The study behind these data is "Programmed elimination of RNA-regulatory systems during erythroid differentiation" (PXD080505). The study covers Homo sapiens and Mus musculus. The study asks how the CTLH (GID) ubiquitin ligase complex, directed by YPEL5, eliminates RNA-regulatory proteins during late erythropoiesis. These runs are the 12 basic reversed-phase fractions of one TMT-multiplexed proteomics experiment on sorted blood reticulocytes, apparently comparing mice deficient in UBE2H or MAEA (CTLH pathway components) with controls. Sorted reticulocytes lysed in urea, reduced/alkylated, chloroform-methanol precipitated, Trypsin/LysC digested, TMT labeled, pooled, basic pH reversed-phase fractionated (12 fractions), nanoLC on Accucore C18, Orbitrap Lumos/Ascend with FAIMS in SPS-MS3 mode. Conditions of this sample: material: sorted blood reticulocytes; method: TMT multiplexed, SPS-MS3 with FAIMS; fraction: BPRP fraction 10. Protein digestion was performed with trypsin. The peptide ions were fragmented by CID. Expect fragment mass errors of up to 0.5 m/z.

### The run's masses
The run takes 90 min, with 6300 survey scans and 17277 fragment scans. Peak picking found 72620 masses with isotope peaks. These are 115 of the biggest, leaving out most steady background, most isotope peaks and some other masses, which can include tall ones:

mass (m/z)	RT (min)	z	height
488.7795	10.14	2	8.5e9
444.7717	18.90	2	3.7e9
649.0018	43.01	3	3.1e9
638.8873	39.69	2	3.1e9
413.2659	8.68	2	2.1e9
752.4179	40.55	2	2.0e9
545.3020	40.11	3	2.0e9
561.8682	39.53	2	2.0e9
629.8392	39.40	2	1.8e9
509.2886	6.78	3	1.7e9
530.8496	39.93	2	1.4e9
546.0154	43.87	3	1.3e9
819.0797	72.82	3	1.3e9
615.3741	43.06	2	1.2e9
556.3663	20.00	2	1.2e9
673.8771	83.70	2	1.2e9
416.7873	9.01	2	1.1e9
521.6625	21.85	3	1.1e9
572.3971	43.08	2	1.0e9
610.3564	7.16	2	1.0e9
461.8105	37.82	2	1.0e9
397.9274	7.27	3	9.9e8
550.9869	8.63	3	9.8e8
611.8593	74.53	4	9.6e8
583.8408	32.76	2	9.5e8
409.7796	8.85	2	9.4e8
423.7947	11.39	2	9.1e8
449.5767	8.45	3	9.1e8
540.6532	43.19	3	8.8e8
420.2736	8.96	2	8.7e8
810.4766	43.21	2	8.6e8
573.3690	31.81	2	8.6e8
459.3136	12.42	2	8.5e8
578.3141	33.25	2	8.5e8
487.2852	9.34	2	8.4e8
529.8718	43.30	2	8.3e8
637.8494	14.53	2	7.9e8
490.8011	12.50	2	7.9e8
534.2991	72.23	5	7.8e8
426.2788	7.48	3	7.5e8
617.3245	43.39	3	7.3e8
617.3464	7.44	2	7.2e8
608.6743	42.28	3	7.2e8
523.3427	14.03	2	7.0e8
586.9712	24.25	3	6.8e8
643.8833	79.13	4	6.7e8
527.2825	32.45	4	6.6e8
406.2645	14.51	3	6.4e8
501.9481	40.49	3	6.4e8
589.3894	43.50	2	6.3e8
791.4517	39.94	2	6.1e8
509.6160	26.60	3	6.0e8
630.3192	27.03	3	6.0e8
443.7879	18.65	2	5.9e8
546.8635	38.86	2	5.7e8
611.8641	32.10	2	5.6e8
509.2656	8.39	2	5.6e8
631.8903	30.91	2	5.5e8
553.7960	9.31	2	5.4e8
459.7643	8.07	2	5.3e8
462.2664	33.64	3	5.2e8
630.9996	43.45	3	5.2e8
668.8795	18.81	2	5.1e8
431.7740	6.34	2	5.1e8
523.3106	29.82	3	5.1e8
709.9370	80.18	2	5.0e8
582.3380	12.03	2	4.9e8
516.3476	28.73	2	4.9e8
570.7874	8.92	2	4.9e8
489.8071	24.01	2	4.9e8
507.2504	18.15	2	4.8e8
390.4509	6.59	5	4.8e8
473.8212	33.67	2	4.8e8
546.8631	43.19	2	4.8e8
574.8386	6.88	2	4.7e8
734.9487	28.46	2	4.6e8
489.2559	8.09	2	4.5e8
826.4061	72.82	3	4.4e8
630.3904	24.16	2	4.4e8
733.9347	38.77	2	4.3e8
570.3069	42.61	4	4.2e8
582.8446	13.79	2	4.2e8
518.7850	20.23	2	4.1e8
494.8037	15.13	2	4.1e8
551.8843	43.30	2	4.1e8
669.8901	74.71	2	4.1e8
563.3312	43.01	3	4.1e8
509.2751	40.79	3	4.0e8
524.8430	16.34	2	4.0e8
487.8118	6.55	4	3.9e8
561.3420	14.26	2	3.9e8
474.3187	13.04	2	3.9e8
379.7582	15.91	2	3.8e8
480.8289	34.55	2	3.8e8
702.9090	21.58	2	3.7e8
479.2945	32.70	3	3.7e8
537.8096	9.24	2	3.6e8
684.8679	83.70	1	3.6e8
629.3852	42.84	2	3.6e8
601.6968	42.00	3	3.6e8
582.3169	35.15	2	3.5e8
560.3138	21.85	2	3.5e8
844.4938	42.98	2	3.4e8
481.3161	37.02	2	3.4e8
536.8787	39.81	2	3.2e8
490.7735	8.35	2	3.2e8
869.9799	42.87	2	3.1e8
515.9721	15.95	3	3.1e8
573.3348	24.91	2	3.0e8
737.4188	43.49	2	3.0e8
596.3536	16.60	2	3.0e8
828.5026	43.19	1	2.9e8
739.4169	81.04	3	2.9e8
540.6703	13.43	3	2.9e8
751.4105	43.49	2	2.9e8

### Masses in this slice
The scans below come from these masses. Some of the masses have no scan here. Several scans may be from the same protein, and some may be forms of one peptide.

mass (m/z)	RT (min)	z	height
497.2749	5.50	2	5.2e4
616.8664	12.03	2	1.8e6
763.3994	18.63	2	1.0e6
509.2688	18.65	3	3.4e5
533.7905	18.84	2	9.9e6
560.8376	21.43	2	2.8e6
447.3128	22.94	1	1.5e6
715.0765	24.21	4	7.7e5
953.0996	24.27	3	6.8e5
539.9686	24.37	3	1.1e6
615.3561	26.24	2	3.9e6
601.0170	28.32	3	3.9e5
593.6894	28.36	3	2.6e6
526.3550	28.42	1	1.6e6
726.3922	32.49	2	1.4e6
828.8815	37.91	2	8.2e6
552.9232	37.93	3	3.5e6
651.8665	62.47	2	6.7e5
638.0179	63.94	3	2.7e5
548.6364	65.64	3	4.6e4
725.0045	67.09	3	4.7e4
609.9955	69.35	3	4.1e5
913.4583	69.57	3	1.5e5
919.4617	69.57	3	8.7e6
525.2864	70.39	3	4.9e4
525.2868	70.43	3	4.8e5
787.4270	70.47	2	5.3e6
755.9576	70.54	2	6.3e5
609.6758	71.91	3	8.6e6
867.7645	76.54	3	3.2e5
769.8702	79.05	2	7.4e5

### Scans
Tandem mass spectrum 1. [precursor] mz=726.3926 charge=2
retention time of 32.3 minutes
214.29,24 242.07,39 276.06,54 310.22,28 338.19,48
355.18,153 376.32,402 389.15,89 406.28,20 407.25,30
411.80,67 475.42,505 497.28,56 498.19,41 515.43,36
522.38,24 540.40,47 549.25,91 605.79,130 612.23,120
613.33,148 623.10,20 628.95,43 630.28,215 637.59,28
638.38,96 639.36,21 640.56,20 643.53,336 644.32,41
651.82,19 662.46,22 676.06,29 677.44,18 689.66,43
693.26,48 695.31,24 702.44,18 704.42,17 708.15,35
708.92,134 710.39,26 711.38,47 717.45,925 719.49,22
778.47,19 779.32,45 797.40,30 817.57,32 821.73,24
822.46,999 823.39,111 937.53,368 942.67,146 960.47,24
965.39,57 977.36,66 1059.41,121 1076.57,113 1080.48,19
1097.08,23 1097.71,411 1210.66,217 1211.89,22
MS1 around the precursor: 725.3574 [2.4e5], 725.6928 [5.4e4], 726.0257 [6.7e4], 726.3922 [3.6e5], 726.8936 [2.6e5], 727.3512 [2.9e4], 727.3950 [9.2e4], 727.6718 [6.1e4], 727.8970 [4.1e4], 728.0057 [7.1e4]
Annotation:
ion	m/z
y1 +K(tmt)	376.32
y2 +V	475.42
y3 +Y	638.38
y5 +PS	822.46
y5^2	411.80
y6 +D	937.53
y7 +C(cam)	1097.71
y7^2	549.25
y8 +I	1210.66
y8^2	605.79
y9^2 +L	662.46
b2 +QL	242.07
b3 +I	355.18
b4 +C(cam)	515.43
b5 +D	630.28
b8 +PSY	977.36
b9 +V	1076.57
b3-NH3	338.19
b4-H2O	497.28
b5-H2O	612.23
b5-NH3	613.33
b6-NH3	710.39
b7-NH3	797.40
b8-NH3	960.47
b9-NH3	1059.41
a2	214.29
prec-H2O^2	717.45
y3+i	639.36
y5+i	823.39
Top candidate: QLIC(cam)DPSYVK(tmt), probability 99%
Protein: Rab GDP dissociation inhibitor beta (Gdi2, Q61598)

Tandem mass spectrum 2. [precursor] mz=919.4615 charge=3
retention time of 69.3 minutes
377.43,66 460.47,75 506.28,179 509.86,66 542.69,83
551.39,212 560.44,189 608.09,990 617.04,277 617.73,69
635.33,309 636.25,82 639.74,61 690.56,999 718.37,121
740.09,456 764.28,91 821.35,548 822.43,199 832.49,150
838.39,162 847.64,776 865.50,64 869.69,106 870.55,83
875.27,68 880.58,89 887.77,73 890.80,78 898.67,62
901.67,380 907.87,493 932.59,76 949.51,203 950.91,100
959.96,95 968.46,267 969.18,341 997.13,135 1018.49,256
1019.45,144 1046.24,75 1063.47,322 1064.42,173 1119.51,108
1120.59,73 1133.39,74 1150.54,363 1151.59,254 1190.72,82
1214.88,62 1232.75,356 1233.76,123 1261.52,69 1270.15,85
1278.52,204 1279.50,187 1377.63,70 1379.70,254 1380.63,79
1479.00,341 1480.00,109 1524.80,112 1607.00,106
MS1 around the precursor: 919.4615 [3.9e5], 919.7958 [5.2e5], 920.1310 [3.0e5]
Annotation:
ion	m/z
y4	506.28
y5 +E	635.33
y6 +E	764.28
y7 +G	821.35
y8 +Q	949.51
y9 +N	1063.47
y10 +S	1150.54
y11 +Q	1278.52
y11^2	639.74
y12 +V	1377.63
y13 +F	1524.80
b4	718.37
b5 +N	832.49
b7 +SV	1018.49
b7^2	509.86
b8 +T	1119.51
b8^2	560.44
b9 +I	1232.75
b9^2	617.04
b10 +F	1379.70
b10^2	690.56
b11^2 +V	740.09
b12 +Q	1607.00
b13^2 +S	847.64
b15^2 +NQ	968.46
b16^2 +G	997.13
y11-NH3	1261.52
b13-H2O^2	838.39
y21^2 or b19^2	1190.72
y5+i	636.25
y7+i	822.43
b7+i	1019.45
y9+i	1064.42
b8+i	1120.59
y10+i	1151.59
b9+i	1233.76
y11+i	1279.50
b10+i	1380.63
Top candidate: (tmt)-FQNVNSVTIFVQSNQGEEETTR, probability 50%; else (tmt)-FQNVNSVTLFVQSNQGEEETTR, probability 50%
Protein: Thioredoxin-like protein 1 (Txnl1, Q8CDN6)

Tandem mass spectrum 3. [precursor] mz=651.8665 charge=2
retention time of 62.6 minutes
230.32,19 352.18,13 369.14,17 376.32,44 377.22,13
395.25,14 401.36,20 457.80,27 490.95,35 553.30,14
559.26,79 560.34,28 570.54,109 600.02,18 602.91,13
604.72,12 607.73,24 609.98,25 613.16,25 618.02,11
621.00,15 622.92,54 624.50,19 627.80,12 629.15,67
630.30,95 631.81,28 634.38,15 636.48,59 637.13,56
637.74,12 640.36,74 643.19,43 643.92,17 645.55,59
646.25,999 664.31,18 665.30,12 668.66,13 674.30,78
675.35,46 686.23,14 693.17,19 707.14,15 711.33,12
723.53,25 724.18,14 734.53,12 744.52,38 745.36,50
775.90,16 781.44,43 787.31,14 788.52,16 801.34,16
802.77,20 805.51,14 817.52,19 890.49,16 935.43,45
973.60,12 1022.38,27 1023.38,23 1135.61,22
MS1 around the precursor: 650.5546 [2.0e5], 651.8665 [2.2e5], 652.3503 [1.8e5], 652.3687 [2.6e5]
Annotation:
ion	m/z
y5	629.15
y6 +D	744.52
b3 +(tmt)-TLD	559.26
b4 +D	674.30
a4	646.25
b3+i	560.34
Top candidate: (tmt)-TLDDLFPPR, probability 90%
Protein: 5'-3' exoribonuclease 1 (Xrn1, P97789)

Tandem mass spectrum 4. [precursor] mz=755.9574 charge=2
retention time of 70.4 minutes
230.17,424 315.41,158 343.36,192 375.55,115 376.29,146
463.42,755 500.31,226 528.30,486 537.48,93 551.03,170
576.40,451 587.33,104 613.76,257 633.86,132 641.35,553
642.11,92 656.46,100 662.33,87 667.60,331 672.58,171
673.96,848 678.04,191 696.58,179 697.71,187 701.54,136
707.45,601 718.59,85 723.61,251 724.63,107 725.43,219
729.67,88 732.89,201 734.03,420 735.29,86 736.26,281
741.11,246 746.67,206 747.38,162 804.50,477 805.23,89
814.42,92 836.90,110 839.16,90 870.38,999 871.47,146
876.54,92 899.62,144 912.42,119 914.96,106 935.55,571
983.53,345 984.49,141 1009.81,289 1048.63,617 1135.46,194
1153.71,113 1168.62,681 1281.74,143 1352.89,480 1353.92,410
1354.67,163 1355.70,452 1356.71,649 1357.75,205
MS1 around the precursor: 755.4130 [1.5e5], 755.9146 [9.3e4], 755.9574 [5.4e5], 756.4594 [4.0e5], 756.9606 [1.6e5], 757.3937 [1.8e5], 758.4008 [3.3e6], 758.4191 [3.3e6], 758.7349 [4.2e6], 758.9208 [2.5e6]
Annotation:
ion	m/z
y1 +K(tmt)	376.29
y2 +S	463.42
y3 +I	576.40
y4 +M	707.45
y5 +Y	870.38
y6 +L	983.53
y8 +GQ	1168.62
b1 +(tmt)-I	343.36
b3 +GQ	528.30
b4 +L	641.35
b5 +Y	804.50
b6 +M	935.55
b7 +I	1048.63
a1	315.41
a3	500.31
y5+i	871.47
y6+i	984.49
Top candidate: (tmt)-IGQLYMISK(tmt), probability 99%
Protein: Cytoplasmic phosphatidylinositol transfer protein 1 (Pitpnc1, Q8K4R4)

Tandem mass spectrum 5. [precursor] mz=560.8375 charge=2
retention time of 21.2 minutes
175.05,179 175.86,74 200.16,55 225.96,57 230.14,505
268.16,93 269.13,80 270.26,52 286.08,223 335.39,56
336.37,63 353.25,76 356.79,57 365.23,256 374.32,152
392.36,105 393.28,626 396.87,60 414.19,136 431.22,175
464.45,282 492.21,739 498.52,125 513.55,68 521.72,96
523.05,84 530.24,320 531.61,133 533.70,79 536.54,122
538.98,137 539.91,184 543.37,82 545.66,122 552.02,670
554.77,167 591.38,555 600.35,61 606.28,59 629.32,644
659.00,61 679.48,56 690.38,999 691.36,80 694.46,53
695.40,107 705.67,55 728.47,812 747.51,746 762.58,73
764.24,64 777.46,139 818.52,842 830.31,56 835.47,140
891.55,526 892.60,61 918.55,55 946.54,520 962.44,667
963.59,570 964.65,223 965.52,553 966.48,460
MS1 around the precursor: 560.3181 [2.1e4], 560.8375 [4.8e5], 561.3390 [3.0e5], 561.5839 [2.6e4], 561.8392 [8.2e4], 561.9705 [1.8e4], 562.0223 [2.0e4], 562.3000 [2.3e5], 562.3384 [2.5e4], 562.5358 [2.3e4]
Annotation:
ion	m/z
y1 +R	175.05
y3 +AQ	374.32
y4 +G	431.22
y5 +V	530.24
y6 +V	629.32
y7 +V	728.47
b1 +(tmt)-Y	393.28
b2 +V	492.21
b3 +V	591.38
b4 +V	690.38
b5 +G	747.51
b6 +A	818.52
b7 +Q	946.54
y2-NH3	286.08
y4-NH3	414.19
a1	365.23
a7	918.55
prec-H2O^2	552.02
b4+i	691.36
Top candidate: (tmt)-YVVVGAQR, probability 99%
Protein: Transferrin receptor protein 1 (Tfrc, Q62351)

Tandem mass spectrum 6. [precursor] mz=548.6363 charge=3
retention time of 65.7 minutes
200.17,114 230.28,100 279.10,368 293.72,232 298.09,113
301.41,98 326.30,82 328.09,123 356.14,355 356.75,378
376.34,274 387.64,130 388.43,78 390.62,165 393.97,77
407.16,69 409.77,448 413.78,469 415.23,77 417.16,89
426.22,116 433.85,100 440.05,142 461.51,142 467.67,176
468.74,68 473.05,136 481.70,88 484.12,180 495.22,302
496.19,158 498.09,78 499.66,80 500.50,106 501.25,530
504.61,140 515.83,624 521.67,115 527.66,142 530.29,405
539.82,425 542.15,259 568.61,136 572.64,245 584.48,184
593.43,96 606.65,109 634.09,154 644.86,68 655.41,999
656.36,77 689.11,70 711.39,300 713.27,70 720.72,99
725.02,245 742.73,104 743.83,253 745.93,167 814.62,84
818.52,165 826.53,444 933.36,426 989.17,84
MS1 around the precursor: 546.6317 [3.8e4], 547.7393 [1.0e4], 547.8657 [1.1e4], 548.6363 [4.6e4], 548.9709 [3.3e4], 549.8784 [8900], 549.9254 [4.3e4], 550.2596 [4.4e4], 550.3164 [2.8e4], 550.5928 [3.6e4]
Annotation:
ion	m/z
y4	501.25
y6 +PI	711.39
y6^2	356.14
y7 +D	826.53
y7^2	413.78
y8^2 +Y	495.22
b3 +(tmt)-LQA	542.15
b4 +L	655.41
b5 +Y	818.52
b6 +D	933.36
b7^2 +P	515.83
b8^2 +I	572.64
y4-NH3	484.12
b4+i	656.36
Top candidate: (tmt)-LQALYDPINPDR, probability 50%; else (tmt)-IQALYDPINPDR, probability 50%
Protein: Transmembrane protein 143 (Tmem143, Q8VD26)

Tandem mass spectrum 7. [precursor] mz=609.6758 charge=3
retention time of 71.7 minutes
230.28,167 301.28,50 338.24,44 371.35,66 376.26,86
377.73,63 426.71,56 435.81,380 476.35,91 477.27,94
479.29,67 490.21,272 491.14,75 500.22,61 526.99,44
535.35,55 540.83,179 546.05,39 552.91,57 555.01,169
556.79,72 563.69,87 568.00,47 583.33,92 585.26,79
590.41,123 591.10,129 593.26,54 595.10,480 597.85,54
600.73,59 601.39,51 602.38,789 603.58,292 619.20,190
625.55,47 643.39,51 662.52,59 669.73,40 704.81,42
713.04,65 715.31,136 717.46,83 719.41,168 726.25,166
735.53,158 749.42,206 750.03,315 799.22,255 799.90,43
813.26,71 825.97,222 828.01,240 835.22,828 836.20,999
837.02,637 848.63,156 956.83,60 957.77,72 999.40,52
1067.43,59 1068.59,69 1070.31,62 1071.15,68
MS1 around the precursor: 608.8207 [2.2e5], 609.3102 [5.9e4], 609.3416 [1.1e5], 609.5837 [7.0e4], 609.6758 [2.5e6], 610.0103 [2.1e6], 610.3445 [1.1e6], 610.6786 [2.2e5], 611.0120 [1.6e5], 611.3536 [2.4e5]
Annotation:
ion	m/z
y1 +K(tmt)	376.26
y2 +T	477.27
y3 +I	590.41
y4 +E	719.41
y5^2 +E(na)	435.81
y6 +E	999.40
y6^2	500.22
y7^2 +L	556.79
y11^2	750.03
b4	602.38
b5 +L	715.31
b7^2 +LE	479.29
b8^2 +E(na)	555.01
b9^2 +E	619.20
b11^2 +IT	726.25
b11-H2O^2	717.46
a1	301.28
Top candidate: (tmt)-VGTDLLEEEITK(tmt) with a sodium ion in place of a proton (+21.982 Da) (unlocalised), probability 90%
Protein: Elongation factor 1-delta (Eef1d, P57776)

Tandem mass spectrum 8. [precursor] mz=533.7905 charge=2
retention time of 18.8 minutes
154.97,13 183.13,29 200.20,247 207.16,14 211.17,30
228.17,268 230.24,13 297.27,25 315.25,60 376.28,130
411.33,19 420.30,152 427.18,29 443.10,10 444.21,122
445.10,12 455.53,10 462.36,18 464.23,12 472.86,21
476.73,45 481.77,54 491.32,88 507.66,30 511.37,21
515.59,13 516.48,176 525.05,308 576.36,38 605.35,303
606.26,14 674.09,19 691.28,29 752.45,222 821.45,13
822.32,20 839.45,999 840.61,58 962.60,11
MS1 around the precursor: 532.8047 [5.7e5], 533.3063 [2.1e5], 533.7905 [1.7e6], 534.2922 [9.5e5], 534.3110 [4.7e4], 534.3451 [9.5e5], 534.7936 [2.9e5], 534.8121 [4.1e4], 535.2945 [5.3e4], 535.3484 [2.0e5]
Annotation:
ion	m/z
y1 +K(tmt)	376.28
y2 +D	491.32
y3 +N	605.35
y4 +F	752.45
y5 +S	839.45
y5^2	420.30
y6^2 +I	476.73
b2 +NI	228.17
b3 +S	315.25
b5 +FN	576.36
b6 +D	691.28
y5-H2O	821.45
b2-NH3	211.17
b3-H2O	297.27
b4-H2O	444.21
a2	200.20
prec-H2O^2	525.05
b4-H2O+i	445.10
y3+i	606.26
y5+i	840.61
Top candidate: NISFNDK(tmt), probability 99%
Protein: Radixin (Rdx, P26043) (or a close relative)

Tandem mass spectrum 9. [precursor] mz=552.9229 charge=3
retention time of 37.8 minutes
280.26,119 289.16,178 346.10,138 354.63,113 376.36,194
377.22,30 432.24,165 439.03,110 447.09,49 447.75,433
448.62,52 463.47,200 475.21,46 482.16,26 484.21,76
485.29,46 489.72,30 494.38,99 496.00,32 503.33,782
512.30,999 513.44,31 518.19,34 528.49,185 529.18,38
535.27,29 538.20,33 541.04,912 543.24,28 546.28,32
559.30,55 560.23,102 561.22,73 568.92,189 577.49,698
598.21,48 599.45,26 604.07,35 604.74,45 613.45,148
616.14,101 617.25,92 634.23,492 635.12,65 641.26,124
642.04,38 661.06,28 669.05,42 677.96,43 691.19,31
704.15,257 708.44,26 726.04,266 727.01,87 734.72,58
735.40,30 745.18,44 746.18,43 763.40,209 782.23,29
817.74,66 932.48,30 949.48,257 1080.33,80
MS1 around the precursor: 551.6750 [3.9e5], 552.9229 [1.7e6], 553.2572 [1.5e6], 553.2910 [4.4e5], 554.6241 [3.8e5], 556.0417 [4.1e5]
Annotation:
ion	m/z
y1 +K(tmt)	376.36
y2 +S	463.47
y3 +N	577.49
y4 +M	708.44
y5^2 +W	447.75
y6^2 +E	512.30
y8^2 +AM	613.45
y9^2 +E	677.96
b4	432.24
b5 +A	503.33
b6 +M	634.23
b7 +E	763.40
b8 +W	949.48
b9^2 +M	541.04
b11^2 +NS	641.26
y7-H2O^2	568.92
y10-H2O^2	726.04
b8-NH3	932.48
y1+i	377.22
b6+i	635.12
Top candidate: STNEAMEWMNSK(tmt), probability 99%
Protein: Heat shock 70 kDa protein 4 (Hspa4, Q61316)

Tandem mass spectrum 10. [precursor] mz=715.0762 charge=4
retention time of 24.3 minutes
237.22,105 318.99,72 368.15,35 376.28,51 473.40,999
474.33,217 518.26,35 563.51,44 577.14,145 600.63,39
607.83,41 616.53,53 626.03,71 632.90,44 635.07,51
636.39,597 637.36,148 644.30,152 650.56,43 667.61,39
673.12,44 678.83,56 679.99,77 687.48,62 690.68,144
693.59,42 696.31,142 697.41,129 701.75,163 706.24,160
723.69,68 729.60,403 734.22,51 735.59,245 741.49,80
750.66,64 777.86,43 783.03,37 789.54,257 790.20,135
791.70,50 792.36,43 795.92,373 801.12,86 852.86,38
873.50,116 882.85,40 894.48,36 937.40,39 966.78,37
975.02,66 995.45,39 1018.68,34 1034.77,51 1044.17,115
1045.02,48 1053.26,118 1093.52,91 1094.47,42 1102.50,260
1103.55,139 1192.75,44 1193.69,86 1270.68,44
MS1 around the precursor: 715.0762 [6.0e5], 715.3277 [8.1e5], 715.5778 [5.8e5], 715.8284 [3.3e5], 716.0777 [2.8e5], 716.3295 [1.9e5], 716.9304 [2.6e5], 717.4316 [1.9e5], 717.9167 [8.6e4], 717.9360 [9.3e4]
Annotation:
ion	m/z
y1 +K(tmt)	376.28
y2 +P	473.40
y2^2	237.22
y3 +Y	636.39
y3^2	318.99
y4 +V	735.59
y10^2	679.99
b4	734.22
b5 +C(cam)	894.48
b6 +T	995.45
b12^2	801.12
b15^2 +YQG	975.02
b16^2 +S	1018.68
b13-H2O^2	873.50
b18-H2O^2	1102.50
y2+i	474.33
y3+i	637.36
Top candidate: (tmt)-ESC(cam)QC(cam)TGTDC(cam)ATYQGSSVYPK(tmt), probability 99%
Protein: Tetraspanin-8 (Tspan8, Q8R3G9)

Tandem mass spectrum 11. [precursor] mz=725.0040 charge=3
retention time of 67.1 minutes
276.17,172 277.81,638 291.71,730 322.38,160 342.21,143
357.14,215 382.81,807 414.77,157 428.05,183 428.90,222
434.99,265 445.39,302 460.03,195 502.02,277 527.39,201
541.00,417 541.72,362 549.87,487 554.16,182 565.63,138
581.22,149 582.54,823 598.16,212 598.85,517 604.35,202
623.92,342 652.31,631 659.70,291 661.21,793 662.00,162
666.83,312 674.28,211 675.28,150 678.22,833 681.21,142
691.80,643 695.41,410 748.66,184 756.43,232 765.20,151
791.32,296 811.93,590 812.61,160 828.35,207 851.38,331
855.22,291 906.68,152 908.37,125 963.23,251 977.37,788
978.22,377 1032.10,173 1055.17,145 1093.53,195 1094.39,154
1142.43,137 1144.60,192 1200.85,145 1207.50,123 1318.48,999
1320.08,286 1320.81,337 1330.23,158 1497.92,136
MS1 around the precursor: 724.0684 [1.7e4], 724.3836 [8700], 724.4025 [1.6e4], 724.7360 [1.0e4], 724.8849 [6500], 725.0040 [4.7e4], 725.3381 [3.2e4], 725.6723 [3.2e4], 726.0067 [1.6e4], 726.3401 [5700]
Annotation:
ion	m/z
y3 +MER	434.99
y5 +QD	678.22
y6 +L	791.32
y7 +W	977.37
y10 +PED	1318.48
y10^2	659.70
y14^2	908.37
b2 +(tmt)-QS	445.39
b3^2 +H	291.71
b4 +L	695.41
b5 +C(cam)	855.22
b7^2 +PE	541.00
b8^2 +D	598.85
b9^2 +W	691.80
b10^2 +L	748.66
b11^2 +Q	812.61
a3	554.16
b5^2 or b2-NH3	428.05
y7+i	978.22
Top candidate: (tmt)-QSHLC(cam)PEDWLQDMER, probability 98%
Protein: RNA polymerase II-associated protein 1 (Rpap1, Q80TE0)

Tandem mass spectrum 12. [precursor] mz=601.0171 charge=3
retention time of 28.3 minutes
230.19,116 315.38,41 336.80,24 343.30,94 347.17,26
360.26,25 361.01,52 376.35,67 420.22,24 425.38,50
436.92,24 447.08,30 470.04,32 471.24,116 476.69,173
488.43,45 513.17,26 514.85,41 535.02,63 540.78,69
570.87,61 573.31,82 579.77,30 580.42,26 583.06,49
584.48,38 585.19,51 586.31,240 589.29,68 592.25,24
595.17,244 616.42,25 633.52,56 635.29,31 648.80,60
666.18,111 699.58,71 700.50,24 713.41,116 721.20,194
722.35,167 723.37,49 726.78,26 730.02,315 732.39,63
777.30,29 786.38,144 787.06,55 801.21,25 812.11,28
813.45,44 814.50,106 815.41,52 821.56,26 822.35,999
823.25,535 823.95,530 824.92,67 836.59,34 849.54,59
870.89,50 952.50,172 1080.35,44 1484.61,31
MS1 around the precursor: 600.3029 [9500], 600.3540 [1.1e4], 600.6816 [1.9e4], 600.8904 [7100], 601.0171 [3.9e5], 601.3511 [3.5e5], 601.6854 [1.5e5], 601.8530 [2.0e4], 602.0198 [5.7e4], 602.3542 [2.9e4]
Annotation: none made
Top candidate: unknown

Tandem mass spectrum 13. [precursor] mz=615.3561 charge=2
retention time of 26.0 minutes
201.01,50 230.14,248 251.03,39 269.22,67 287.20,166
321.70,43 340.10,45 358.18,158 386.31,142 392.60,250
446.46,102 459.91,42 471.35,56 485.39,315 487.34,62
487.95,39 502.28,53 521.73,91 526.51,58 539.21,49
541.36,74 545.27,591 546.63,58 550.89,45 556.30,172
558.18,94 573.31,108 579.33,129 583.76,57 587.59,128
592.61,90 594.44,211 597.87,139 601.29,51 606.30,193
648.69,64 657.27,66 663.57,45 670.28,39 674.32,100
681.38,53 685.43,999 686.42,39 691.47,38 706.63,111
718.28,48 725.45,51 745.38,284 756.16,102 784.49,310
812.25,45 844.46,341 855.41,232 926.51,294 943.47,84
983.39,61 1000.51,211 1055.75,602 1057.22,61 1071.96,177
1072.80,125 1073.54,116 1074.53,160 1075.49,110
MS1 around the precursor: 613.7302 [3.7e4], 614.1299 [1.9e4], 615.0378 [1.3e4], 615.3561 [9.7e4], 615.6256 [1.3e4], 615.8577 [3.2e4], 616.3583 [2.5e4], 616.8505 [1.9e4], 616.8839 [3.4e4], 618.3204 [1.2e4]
Annotation:
ion	m/z
y5	545.27
y6 +E	674.32
y7 +A	745.38
y8 +V	844.46
y9 +V	943.47
b1 +(tmt)-G	287.20
b2 +V	386.31
b3 +V	485.39
b4 +A	556.30
b5 +E	685.43
b6 +V	784.49
b7 +A	855.41
b8 +A	926.51
b9 +E	1055.75
a2 or y3-NH3	358.18
prec-H2O^2	606.30
b5+i	686.42
Top candidate: (tmt)-GVVAEVAAER, probability 99%
Protein: Tumor necrosis factor alpha-induced protein 2 (Tnfaip2, Q61333)

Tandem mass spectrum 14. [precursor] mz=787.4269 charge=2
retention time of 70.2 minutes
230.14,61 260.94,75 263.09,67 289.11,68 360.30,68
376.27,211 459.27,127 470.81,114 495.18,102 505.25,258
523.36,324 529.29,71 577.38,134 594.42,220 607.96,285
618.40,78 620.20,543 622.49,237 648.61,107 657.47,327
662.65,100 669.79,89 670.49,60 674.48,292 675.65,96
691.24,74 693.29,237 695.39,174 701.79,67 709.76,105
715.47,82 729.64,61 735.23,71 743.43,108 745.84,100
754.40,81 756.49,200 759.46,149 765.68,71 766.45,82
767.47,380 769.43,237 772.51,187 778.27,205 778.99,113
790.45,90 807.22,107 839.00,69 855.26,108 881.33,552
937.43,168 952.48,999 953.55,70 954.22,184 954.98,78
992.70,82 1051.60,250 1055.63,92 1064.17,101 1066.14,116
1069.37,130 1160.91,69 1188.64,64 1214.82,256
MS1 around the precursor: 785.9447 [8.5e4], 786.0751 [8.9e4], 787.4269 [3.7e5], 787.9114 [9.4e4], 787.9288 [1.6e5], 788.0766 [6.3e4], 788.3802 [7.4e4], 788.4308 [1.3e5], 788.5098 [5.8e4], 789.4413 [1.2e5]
Annotation:
ion	m/z
y1 +K(tmt)	376.27
y3 +DE	620.20
y4 +F	767.47
y5 +N	881.33
y6 +A	952.48
y7 +V	1051.60
y8 +Y	1214.82
y8^2	607.96
y9^2 +V	657.47
b2 +FL	260.94
b3 +V	360.30
b4 +Y	523.36
b5 +V	622.49
b6 +A	693.29
b9 +NFD	1069.37
b7-NH3	790.45
b8-NH3	937.43
a4	495.18
y2 or b4-H2O	505.25
prec-H2O^2	778.27
y6+i	953.55
Top candidate: FLVYVANFDEK(tmt), probability 99%
Protein: Rab GDP dissociation inhibitor beta (Gdi2, Q61598)

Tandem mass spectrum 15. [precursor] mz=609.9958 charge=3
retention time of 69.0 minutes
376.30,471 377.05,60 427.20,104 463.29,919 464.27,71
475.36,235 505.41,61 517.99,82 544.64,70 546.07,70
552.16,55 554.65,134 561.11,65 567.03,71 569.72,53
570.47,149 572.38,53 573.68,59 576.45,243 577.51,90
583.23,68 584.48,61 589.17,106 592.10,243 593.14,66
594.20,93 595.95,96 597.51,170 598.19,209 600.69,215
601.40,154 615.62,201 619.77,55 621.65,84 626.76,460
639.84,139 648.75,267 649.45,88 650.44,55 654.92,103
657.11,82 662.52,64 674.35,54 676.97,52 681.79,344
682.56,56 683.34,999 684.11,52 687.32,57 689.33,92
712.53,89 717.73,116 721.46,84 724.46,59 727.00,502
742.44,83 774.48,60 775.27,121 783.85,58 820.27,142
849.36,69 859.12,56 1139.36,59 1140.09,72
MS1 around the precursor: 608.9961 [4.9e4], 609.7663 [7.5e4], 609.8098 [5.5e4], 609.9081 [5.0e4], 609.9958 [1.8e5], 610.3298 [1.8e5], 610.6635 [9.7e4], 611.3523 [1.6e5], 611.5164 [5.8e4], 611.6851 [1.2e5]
Annotation:
ion	m/z
y1 +K(tmt)	376.30
y2 +S	463.29
y3 +L	576.45
y4 +L	689.33
y8^2	554.65
y12^2	783.85
b6	721.46
b7 +V	820.27
b10 +TAM(ox)	1139.36
b10^2	570.47
b11^2 +L	626.76
b13^2 +LS	727.00
b12^2 or y10^2	683.34
y3+i	577.51
Top candidate: NFTTEQVTAM(ox)LLSK(tmt), probability 99%
Protein: Heat shock 70 kDa protein 4 (Hspa4, Q61316)

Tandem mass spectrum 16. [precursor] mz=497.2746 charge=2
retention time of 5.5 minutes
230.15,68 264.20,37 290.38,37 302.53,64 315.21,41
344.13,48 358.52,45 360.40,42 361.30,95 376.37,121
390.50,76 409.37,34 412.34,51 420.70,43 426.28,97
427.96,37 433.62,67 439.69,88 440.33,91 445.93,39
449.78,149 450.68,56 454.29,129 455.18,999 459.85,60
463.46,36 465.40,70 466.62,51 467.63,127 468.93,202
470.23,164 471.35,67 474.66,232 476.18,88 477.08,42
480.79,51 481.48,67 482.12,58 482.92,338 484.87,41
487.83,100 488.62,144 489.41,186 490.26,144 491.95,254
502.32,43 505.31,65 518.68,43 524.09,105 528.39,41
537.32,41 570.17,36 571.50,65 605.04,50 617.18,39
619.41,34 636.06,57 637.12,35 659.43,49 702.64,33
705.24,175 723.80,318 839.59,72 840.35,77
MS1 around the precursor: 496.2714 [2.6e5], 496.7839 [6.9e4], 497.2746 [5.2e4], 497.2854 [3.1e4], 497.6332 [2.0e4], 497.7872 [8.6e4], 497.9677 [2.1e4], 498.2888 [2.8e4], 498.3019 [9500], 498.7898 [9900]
Annotation: none made
Top candidate: none found

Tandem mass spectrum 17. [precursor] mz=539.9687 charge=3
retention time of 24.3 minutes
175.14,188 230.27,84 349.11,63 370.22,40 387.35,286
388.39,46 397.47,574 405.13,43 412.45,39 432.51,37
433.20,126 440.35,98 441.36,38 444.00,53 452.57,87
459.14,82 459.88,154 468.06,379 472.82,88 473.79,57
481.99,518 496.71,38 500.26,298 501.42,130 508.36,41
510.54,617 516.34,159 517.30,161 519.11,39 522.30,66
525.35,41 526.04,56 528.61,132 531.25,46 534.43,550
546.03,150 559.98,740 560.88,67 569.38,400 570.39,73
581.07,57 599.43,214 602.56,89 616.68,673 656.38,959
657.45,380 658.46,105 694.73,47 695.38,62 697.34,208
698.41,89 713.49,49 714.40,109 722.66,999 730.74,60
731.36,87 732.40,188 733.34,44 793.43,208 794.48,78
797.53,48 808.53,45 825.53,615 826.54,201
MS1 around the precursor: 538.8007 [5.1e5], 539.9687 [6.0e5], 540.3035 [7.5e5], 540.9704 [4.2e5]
Annotation:
ion	m/z
y1 +R	175.14
y3 +PD	387.35
y4 +I	500.26
y5 +V	599.43
y6 +G	656.38
y7 +H	793.43
y7^2	397.47
y9^2 +QQ	525.35
b2 +(tmt)-PL	440.35
b3 +E	569.38
b4 +Q	697.34
b5 +Q	825.53
b6^2 +H	481.99
b7^2 +G	510.54
b8^2 +V	559.98
b9^2 +I	616.68
b11^2 +PD	722.66
y3-NH3	370.22
y9-H2O^2	516.34
b5-NH3	808.53
b6-H2O^2	472.82
a5	797.53
y3+i	388.39
b2+i	441.36
y4+i	501.42
b3+i	570.39
y6+i	657.45
b4+i	698.41
y7+i	794.48
b5+i	826.54
Top candidate: (tmt)-PLEQQHGVIPDR, probability 99%
Protein: 5'-3' exoribonuclease 1 (Xrn1, P97789)

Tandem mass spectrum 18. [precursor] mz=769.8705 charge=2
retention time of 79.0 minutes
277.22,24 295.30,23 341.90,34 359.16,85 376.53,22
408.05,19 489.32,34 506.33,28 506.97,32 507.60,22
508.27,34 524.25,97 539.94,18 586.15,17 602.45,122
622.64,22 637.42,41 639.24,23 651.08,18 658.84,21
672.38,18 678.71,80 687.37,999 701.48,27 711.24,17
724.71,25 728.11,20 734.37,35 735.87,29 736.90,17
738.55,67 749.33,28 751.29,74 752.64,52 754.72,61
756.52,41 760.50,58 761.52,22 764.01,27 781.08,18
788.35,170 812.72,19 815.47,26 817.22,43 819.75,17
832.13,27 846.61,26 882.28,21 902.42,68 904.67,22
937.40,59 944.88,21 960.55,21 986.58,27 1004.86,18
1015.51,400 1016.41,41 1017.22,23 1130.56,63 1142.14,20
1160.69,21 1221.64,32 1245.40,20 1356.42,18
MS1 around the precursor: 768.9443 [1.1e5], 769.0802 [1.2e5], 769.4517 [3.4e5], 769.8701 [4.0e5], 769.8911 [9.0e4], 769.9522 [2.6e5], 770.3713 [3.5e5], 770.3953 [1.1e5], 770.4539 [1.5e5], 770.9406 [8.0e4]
Annotation:
ion	m/z
y4	524.25
y5 +I	637.42
y6 +N	751.29
y7 +W	937.40
b3 +(tmt)-SGD	489.32
b4 +I	602.45
b5 +W	788.35
b6 +N	902.42
b7 +I	1015.51
b8 +D	1130.56
y6-NH3	734.37
b7+i	1016.41
Top candidate: (tmt)-SGDIWNIDNEF, probability 99%
Protein: Transferrin receptor protein 1 (Tfrc, Q62351)

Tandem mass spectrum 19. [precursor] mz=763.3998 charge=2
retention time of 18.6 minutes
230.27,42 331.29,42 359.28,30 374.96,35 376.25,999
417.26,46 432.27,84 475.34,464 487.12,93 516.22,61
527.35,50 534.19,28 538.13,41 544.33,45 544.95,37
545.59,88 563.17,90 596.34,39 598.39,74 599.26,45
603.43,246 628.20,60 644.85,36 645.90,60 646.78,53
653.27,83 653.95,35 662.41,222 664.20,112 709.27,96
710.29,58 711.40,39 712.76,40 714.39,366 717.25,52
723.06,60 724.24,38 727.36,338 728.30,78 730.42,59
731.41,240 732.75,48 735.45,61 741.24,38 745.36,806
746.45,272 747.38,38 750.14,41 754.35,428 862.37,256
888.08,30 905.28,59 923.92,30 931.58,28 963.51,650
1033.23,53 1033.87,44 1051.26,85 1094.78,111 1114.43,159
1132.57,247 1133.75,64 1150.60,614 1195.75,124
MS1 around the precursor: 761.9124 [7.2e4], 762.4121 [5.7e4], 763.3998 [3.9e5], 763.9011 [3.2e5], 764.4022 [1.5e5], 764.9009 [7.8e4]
Annotation:
ion	m/z
y1 +K(tmt)	376.25
y2 +V	475.34
y3 +Q	603.43
y5 +VC(cam)	862.37
y6 +T	963.51
y7 +M	1094.78
y8 +T	1195.75
y8^2	598.39
y9^2 +Q	662.41
b3 +TTQ	331.29
b4 +T	432.27
b5 +M	563.17
b6 +T	664.20
b9 +VC(cam)Q	1051.26
b10 +V	1150.60
y1-NH3	359.28
b8-H2O	905.28
b10-H2O	1132.57
a7	735.45
y4-H2O or b7-H2O	745.36
prec-H2O^2	754.35
b10-H2O+i	1133.75
Top candidate: TTQTMTVC(cam)QVK(tmt), probability 99%
Protein: 5'-3' exoribonuclease 1 (Xrn1, P97789)

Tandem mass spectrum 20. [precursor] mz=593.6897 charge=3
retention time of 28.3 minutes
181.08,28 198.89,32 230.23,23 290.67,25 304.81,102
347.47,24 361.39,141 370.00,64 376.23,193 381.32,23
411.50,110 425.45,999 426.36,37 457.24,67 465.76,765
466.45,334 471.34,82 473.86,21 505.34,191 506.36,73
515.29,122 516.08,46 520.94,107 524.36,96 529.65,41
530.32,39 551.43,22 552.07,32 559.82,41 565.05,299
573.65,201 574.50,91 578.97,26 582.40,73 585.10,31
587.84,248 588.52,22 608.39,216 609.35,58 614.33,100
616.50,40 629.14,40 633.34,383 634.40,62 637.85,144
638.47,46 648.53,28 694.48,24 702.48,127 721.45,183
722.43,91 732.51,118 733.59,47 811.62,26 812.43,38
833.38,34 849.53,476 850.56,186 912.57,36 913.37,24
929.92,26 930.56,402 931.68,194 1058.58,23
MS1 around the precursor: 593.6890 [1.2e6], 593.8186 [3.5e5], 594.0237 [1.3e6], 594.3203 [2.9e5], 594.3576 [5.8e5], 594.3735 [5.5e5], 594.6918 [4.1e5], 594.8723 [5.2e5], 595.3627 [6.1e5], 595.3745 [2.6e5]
Annotation:
ion	m/z
y1 +K(tmt)	376.23
y2 +E	505.34
y3 +Q	633.34
y4 +V	732.51
y6 +PT	930.56
y6^2	465.76
y7 +Q	1058.58
b2 +(tmt)-IQ	471.34
b3 +H	608.39
b3^2	304.81
b4 +L	721.45
b4^2	361.39
b5 +Q	849.53
b5^2	425.45
b7^2 +PT	524.36
b9^2 +VQ	637.85
b10^2 +E	702.48
y6-H2O	912.57
y7-H2O^2	520.94
b7-H2O^2	515.29
b8-H2O^2	565.05
prec-H2O^3	587.84
y2+i	506.36
b3+i	609.35
y3+i	634.40
b4+i	722.43
y4+i	733.59
b5+i	850.56
y6-H2O+i	913.37
y6+i	931.68
Top candidate: (tmt)-IQHLQPTVQEK(tmt), probability 99%
Protein: a variant or close relative of 5'-3' exoribonuclease 1 (Xrn1, P97789)

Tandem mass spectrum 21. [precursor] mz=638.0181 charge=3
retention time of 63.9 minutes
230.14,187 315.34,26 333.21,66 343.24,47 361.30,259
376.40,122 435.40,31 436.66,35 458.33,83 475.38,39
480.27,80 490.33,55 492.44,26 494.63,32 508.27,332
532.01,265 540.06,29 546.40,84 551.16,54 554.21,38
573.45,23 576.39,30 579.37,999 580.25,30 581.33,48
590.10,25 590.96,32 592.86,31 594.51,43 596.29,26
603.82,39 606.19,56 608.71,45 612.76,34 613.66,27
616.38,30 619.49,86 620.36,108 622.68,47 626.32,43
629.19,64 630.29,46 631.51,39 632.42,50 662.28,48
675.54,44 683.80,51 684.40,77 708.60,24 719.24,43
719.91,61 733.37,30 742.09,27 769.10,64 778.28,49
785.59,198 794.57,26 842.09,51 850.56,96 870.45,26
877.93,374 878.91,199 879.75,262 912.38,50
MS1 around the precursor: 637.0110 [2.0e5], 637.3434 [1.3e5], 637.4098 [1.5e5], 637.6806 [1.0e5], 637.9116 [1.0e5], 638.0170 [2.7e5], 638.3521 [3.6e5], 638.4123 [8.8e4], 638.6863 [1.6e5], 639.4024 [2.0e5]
Annotation:
ion	m/z
y1 +K(tmt)	376.40
y2 +V	475.38
y3 +A	546.40
y4 +E	675.54
y11^2	785.59
b1 +(tmt)-I	343.24
b2 +H	480.27
b4^2 +QI	361.30
b8^2	619.49
y2-NH3	458.33
a1	315.34
Top candidate: (tmt)-IHQIEYAMEAVK(tmt) + a sodium ion in place of a proton (+21.982 Da) (site open), probability 90%
Protein: Proteasome subunit alpha type-1 (Psma1, Q9R1P4)

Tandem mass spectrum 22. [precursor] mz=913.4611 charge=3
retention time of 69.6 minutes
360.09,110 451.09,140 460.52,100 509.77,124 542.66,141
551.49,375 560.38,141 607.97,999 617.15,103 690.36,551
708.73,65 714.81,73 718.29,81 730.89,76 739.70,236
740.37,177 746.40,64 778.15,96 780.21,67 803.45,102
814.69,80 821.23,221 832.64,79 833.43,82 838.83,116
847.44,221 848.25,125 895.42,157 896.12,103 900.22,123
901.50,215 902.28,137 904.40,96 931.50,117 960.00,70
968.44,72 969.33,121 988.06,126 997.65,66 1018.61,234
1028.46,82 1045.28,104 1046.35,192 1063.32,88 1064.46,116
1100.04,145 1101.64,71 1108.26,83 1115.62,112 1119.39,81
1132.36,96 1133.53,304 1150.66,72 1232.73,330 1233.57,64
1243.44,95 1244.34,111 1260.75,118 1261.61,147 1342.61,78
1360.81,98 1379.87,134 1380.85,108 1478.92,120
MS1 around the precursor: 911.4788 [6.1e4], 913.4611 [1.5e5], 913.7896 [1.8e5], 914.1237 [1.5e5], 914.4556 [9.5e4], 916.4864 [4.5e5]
Annotation: none made
Top candidate: not identified

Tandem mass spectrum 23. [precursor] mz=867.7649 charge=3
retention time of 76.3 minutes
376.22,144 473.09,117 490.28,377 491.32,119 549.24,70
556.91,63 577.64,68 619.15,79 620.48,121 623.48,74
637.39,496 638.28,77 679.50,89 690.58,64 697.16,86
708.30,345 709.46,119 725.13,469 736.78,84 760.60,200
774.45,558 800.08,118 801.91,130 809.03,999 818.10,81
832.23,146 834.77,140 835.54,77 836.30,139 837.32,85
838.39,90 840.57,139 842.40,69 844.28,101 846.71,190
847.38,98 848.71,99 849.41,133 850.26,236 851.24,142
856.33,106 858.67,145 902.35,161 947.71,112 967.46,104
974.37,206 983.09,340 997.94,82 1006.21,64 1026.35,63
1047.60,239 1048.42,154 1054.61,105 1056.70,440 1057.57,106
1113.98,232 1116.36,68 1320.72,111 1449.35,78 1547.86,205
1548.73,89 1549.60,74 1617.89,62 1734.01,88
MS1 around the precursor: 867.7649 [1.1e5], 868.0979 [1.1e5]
Annotation:
ion	m/z
y1 +K(tmt)	376.22
y2 +N	490.28
y3 +F	637.39
y4 +A	708.30
y6 +VC(cam)	967.46
y7 +S	1054.61
y12^2	801.91
b13^2	725.13
b14^2 +V	774.45
b15^2 +S	818.10
b17^2 +VC(cam)	947.71
b18^2 +A	983.09
b19^2 +F	1056.70
b20^2 +N	1113.98
b8-H2O	844.28
b15-H2O^2	809.03
b19-H2O^2	1047.60
b18-NH3^2 or b18-H2O^2	974.37
y2+i	491.32
y3+i	638.28
y4+i	709.46
Top candidate: NVVFVDMGHSAYQVSVC(cam)AFNK(tmt), probability 99%
Protein: Heat shock 70 kDa protein 4 (Hspa4, Q61316)

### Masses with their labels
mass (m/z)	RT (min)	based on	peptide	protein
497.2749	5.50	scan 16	unlabelled	-
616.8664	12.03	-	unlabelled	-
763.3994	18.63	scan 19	TTQTMTVC(cam)QVK(tmt)	Xrn1
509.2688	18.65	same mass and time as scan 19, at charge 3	TTQTMTVC(cam)QVK(tmt)	Xrn1
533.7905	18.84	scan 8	NISFNDK(tmt)	Rdx (or a close relative)
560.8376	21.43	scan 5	(tmt)-YVVVGAQR	Tfrc
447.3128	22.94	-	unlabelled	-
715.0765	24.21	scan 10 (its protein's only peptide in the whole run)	(tmt)-ESC(cam)QC(cam)TGTDC(cam)ATYQGSSVYPK(tmt)	Tspan8 (rests on one peptide)
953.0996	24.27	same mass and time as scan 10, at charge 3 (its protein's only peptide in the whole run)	(tmt)-ESC(cam)QC(cam)TGTDC(cam)ATYQGSSVYPK(tmt)	Tspan8 (rests on one peptide)
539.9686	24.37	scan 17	(tmt)-PLEQQHGVIPDR	Xrn1
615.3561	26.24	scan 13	(tmt)-GVVAEVAAER	Tnfaip2
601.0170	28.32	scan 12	unlabelled	-
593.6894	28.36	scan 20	(tmt)-IQHLQPTVQEK(tmt)	a variant or close relative of Xrn1
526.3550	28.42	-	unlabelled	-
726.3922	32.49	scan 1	QLIC(cam)DPSYVK(tmt)	Gdi2
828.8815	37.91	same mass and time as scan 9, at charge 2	STNEAMEWMNSK(tmt)	Hspa4
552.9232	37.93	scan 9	STNEAMEWMNSK(tmt)	Hspa4
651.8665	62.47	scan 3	(tmt)-TLDDLFPPR	Xrn1
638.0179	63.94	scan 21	(tmt)-IHQIEYAMEAVK(tmt) with a sodium ion in place of a proton (+21.982 Da); the site is not settled	Psma1
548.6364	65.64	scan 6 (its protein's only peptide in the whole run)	(tmt)-LQALYDPINPDR (I or L uncertain)	Tmem143 (rests on one peptide)
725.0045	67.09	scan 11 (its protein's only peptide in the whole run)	(tmt)-QSHLC(cam)PEDWLQDMER	Rpap1 (rests on one peptide)
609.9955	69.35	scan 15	NFTTEQVTAM(ox)LLSK(tmt)	Hspa4
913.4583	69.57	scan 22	unlabelled	-
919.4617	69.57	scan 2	(tmt)-FQNVNSVTIFVQSNQGEEETTR (I or L uncertain)	Txnl1
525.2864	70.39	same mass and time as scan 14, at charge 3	FLVYVANFDEK(tmt)	Gdi2
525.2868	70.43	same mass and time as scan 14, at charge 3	FLVYVANFDEK(tmt)	Gdi2
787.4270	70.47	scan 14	FLVYVANFDEK(tmt)	Gdi2
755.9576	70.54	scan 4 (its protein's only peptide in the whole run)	(tmt)-IGQLYMISK(tmt)	Pitpnc1 (rests on one peptide)
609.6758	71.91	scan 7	(tmt)-VGTDLLEEEITK(tmt) and a sodium ion in place of a proton (+21.982 Da), position not fixed by the fragments	Eef1d
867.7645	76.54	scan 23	NVVFVDMGHSAYQVSVC(cam)AFNK(tmt)	Hspa4
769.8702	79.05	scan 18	(tmt)-SGDIWNIDNEF	Tfrc

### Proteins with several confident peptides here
- Scans 1 and 14: 2 peptides of Rab GDP dissociation inhibitor beta (Gdi2, Q61598). These scans cover residues 143-153 and 279-288 of its 445 residues.
- Scans 3, 17, 19 and 20: 4 peptides of 5'-3' exoribonuclease 1 (Xrn1, P97789) or of its close relatives.
- Scans 5 and 18: 2 peptides of Transferrin receptor protein 1 (Tfrc, Q62351). These scans cover residues 404-411 and 753-763 of its 763 residues.
- Scans 9, 15 and 23: 3 peptides of Heat shock 70 kDa protein 4 (Hspa4, Q61316). These scans cover residues 111-124, 197-217 and 738-749 of its 841 residues.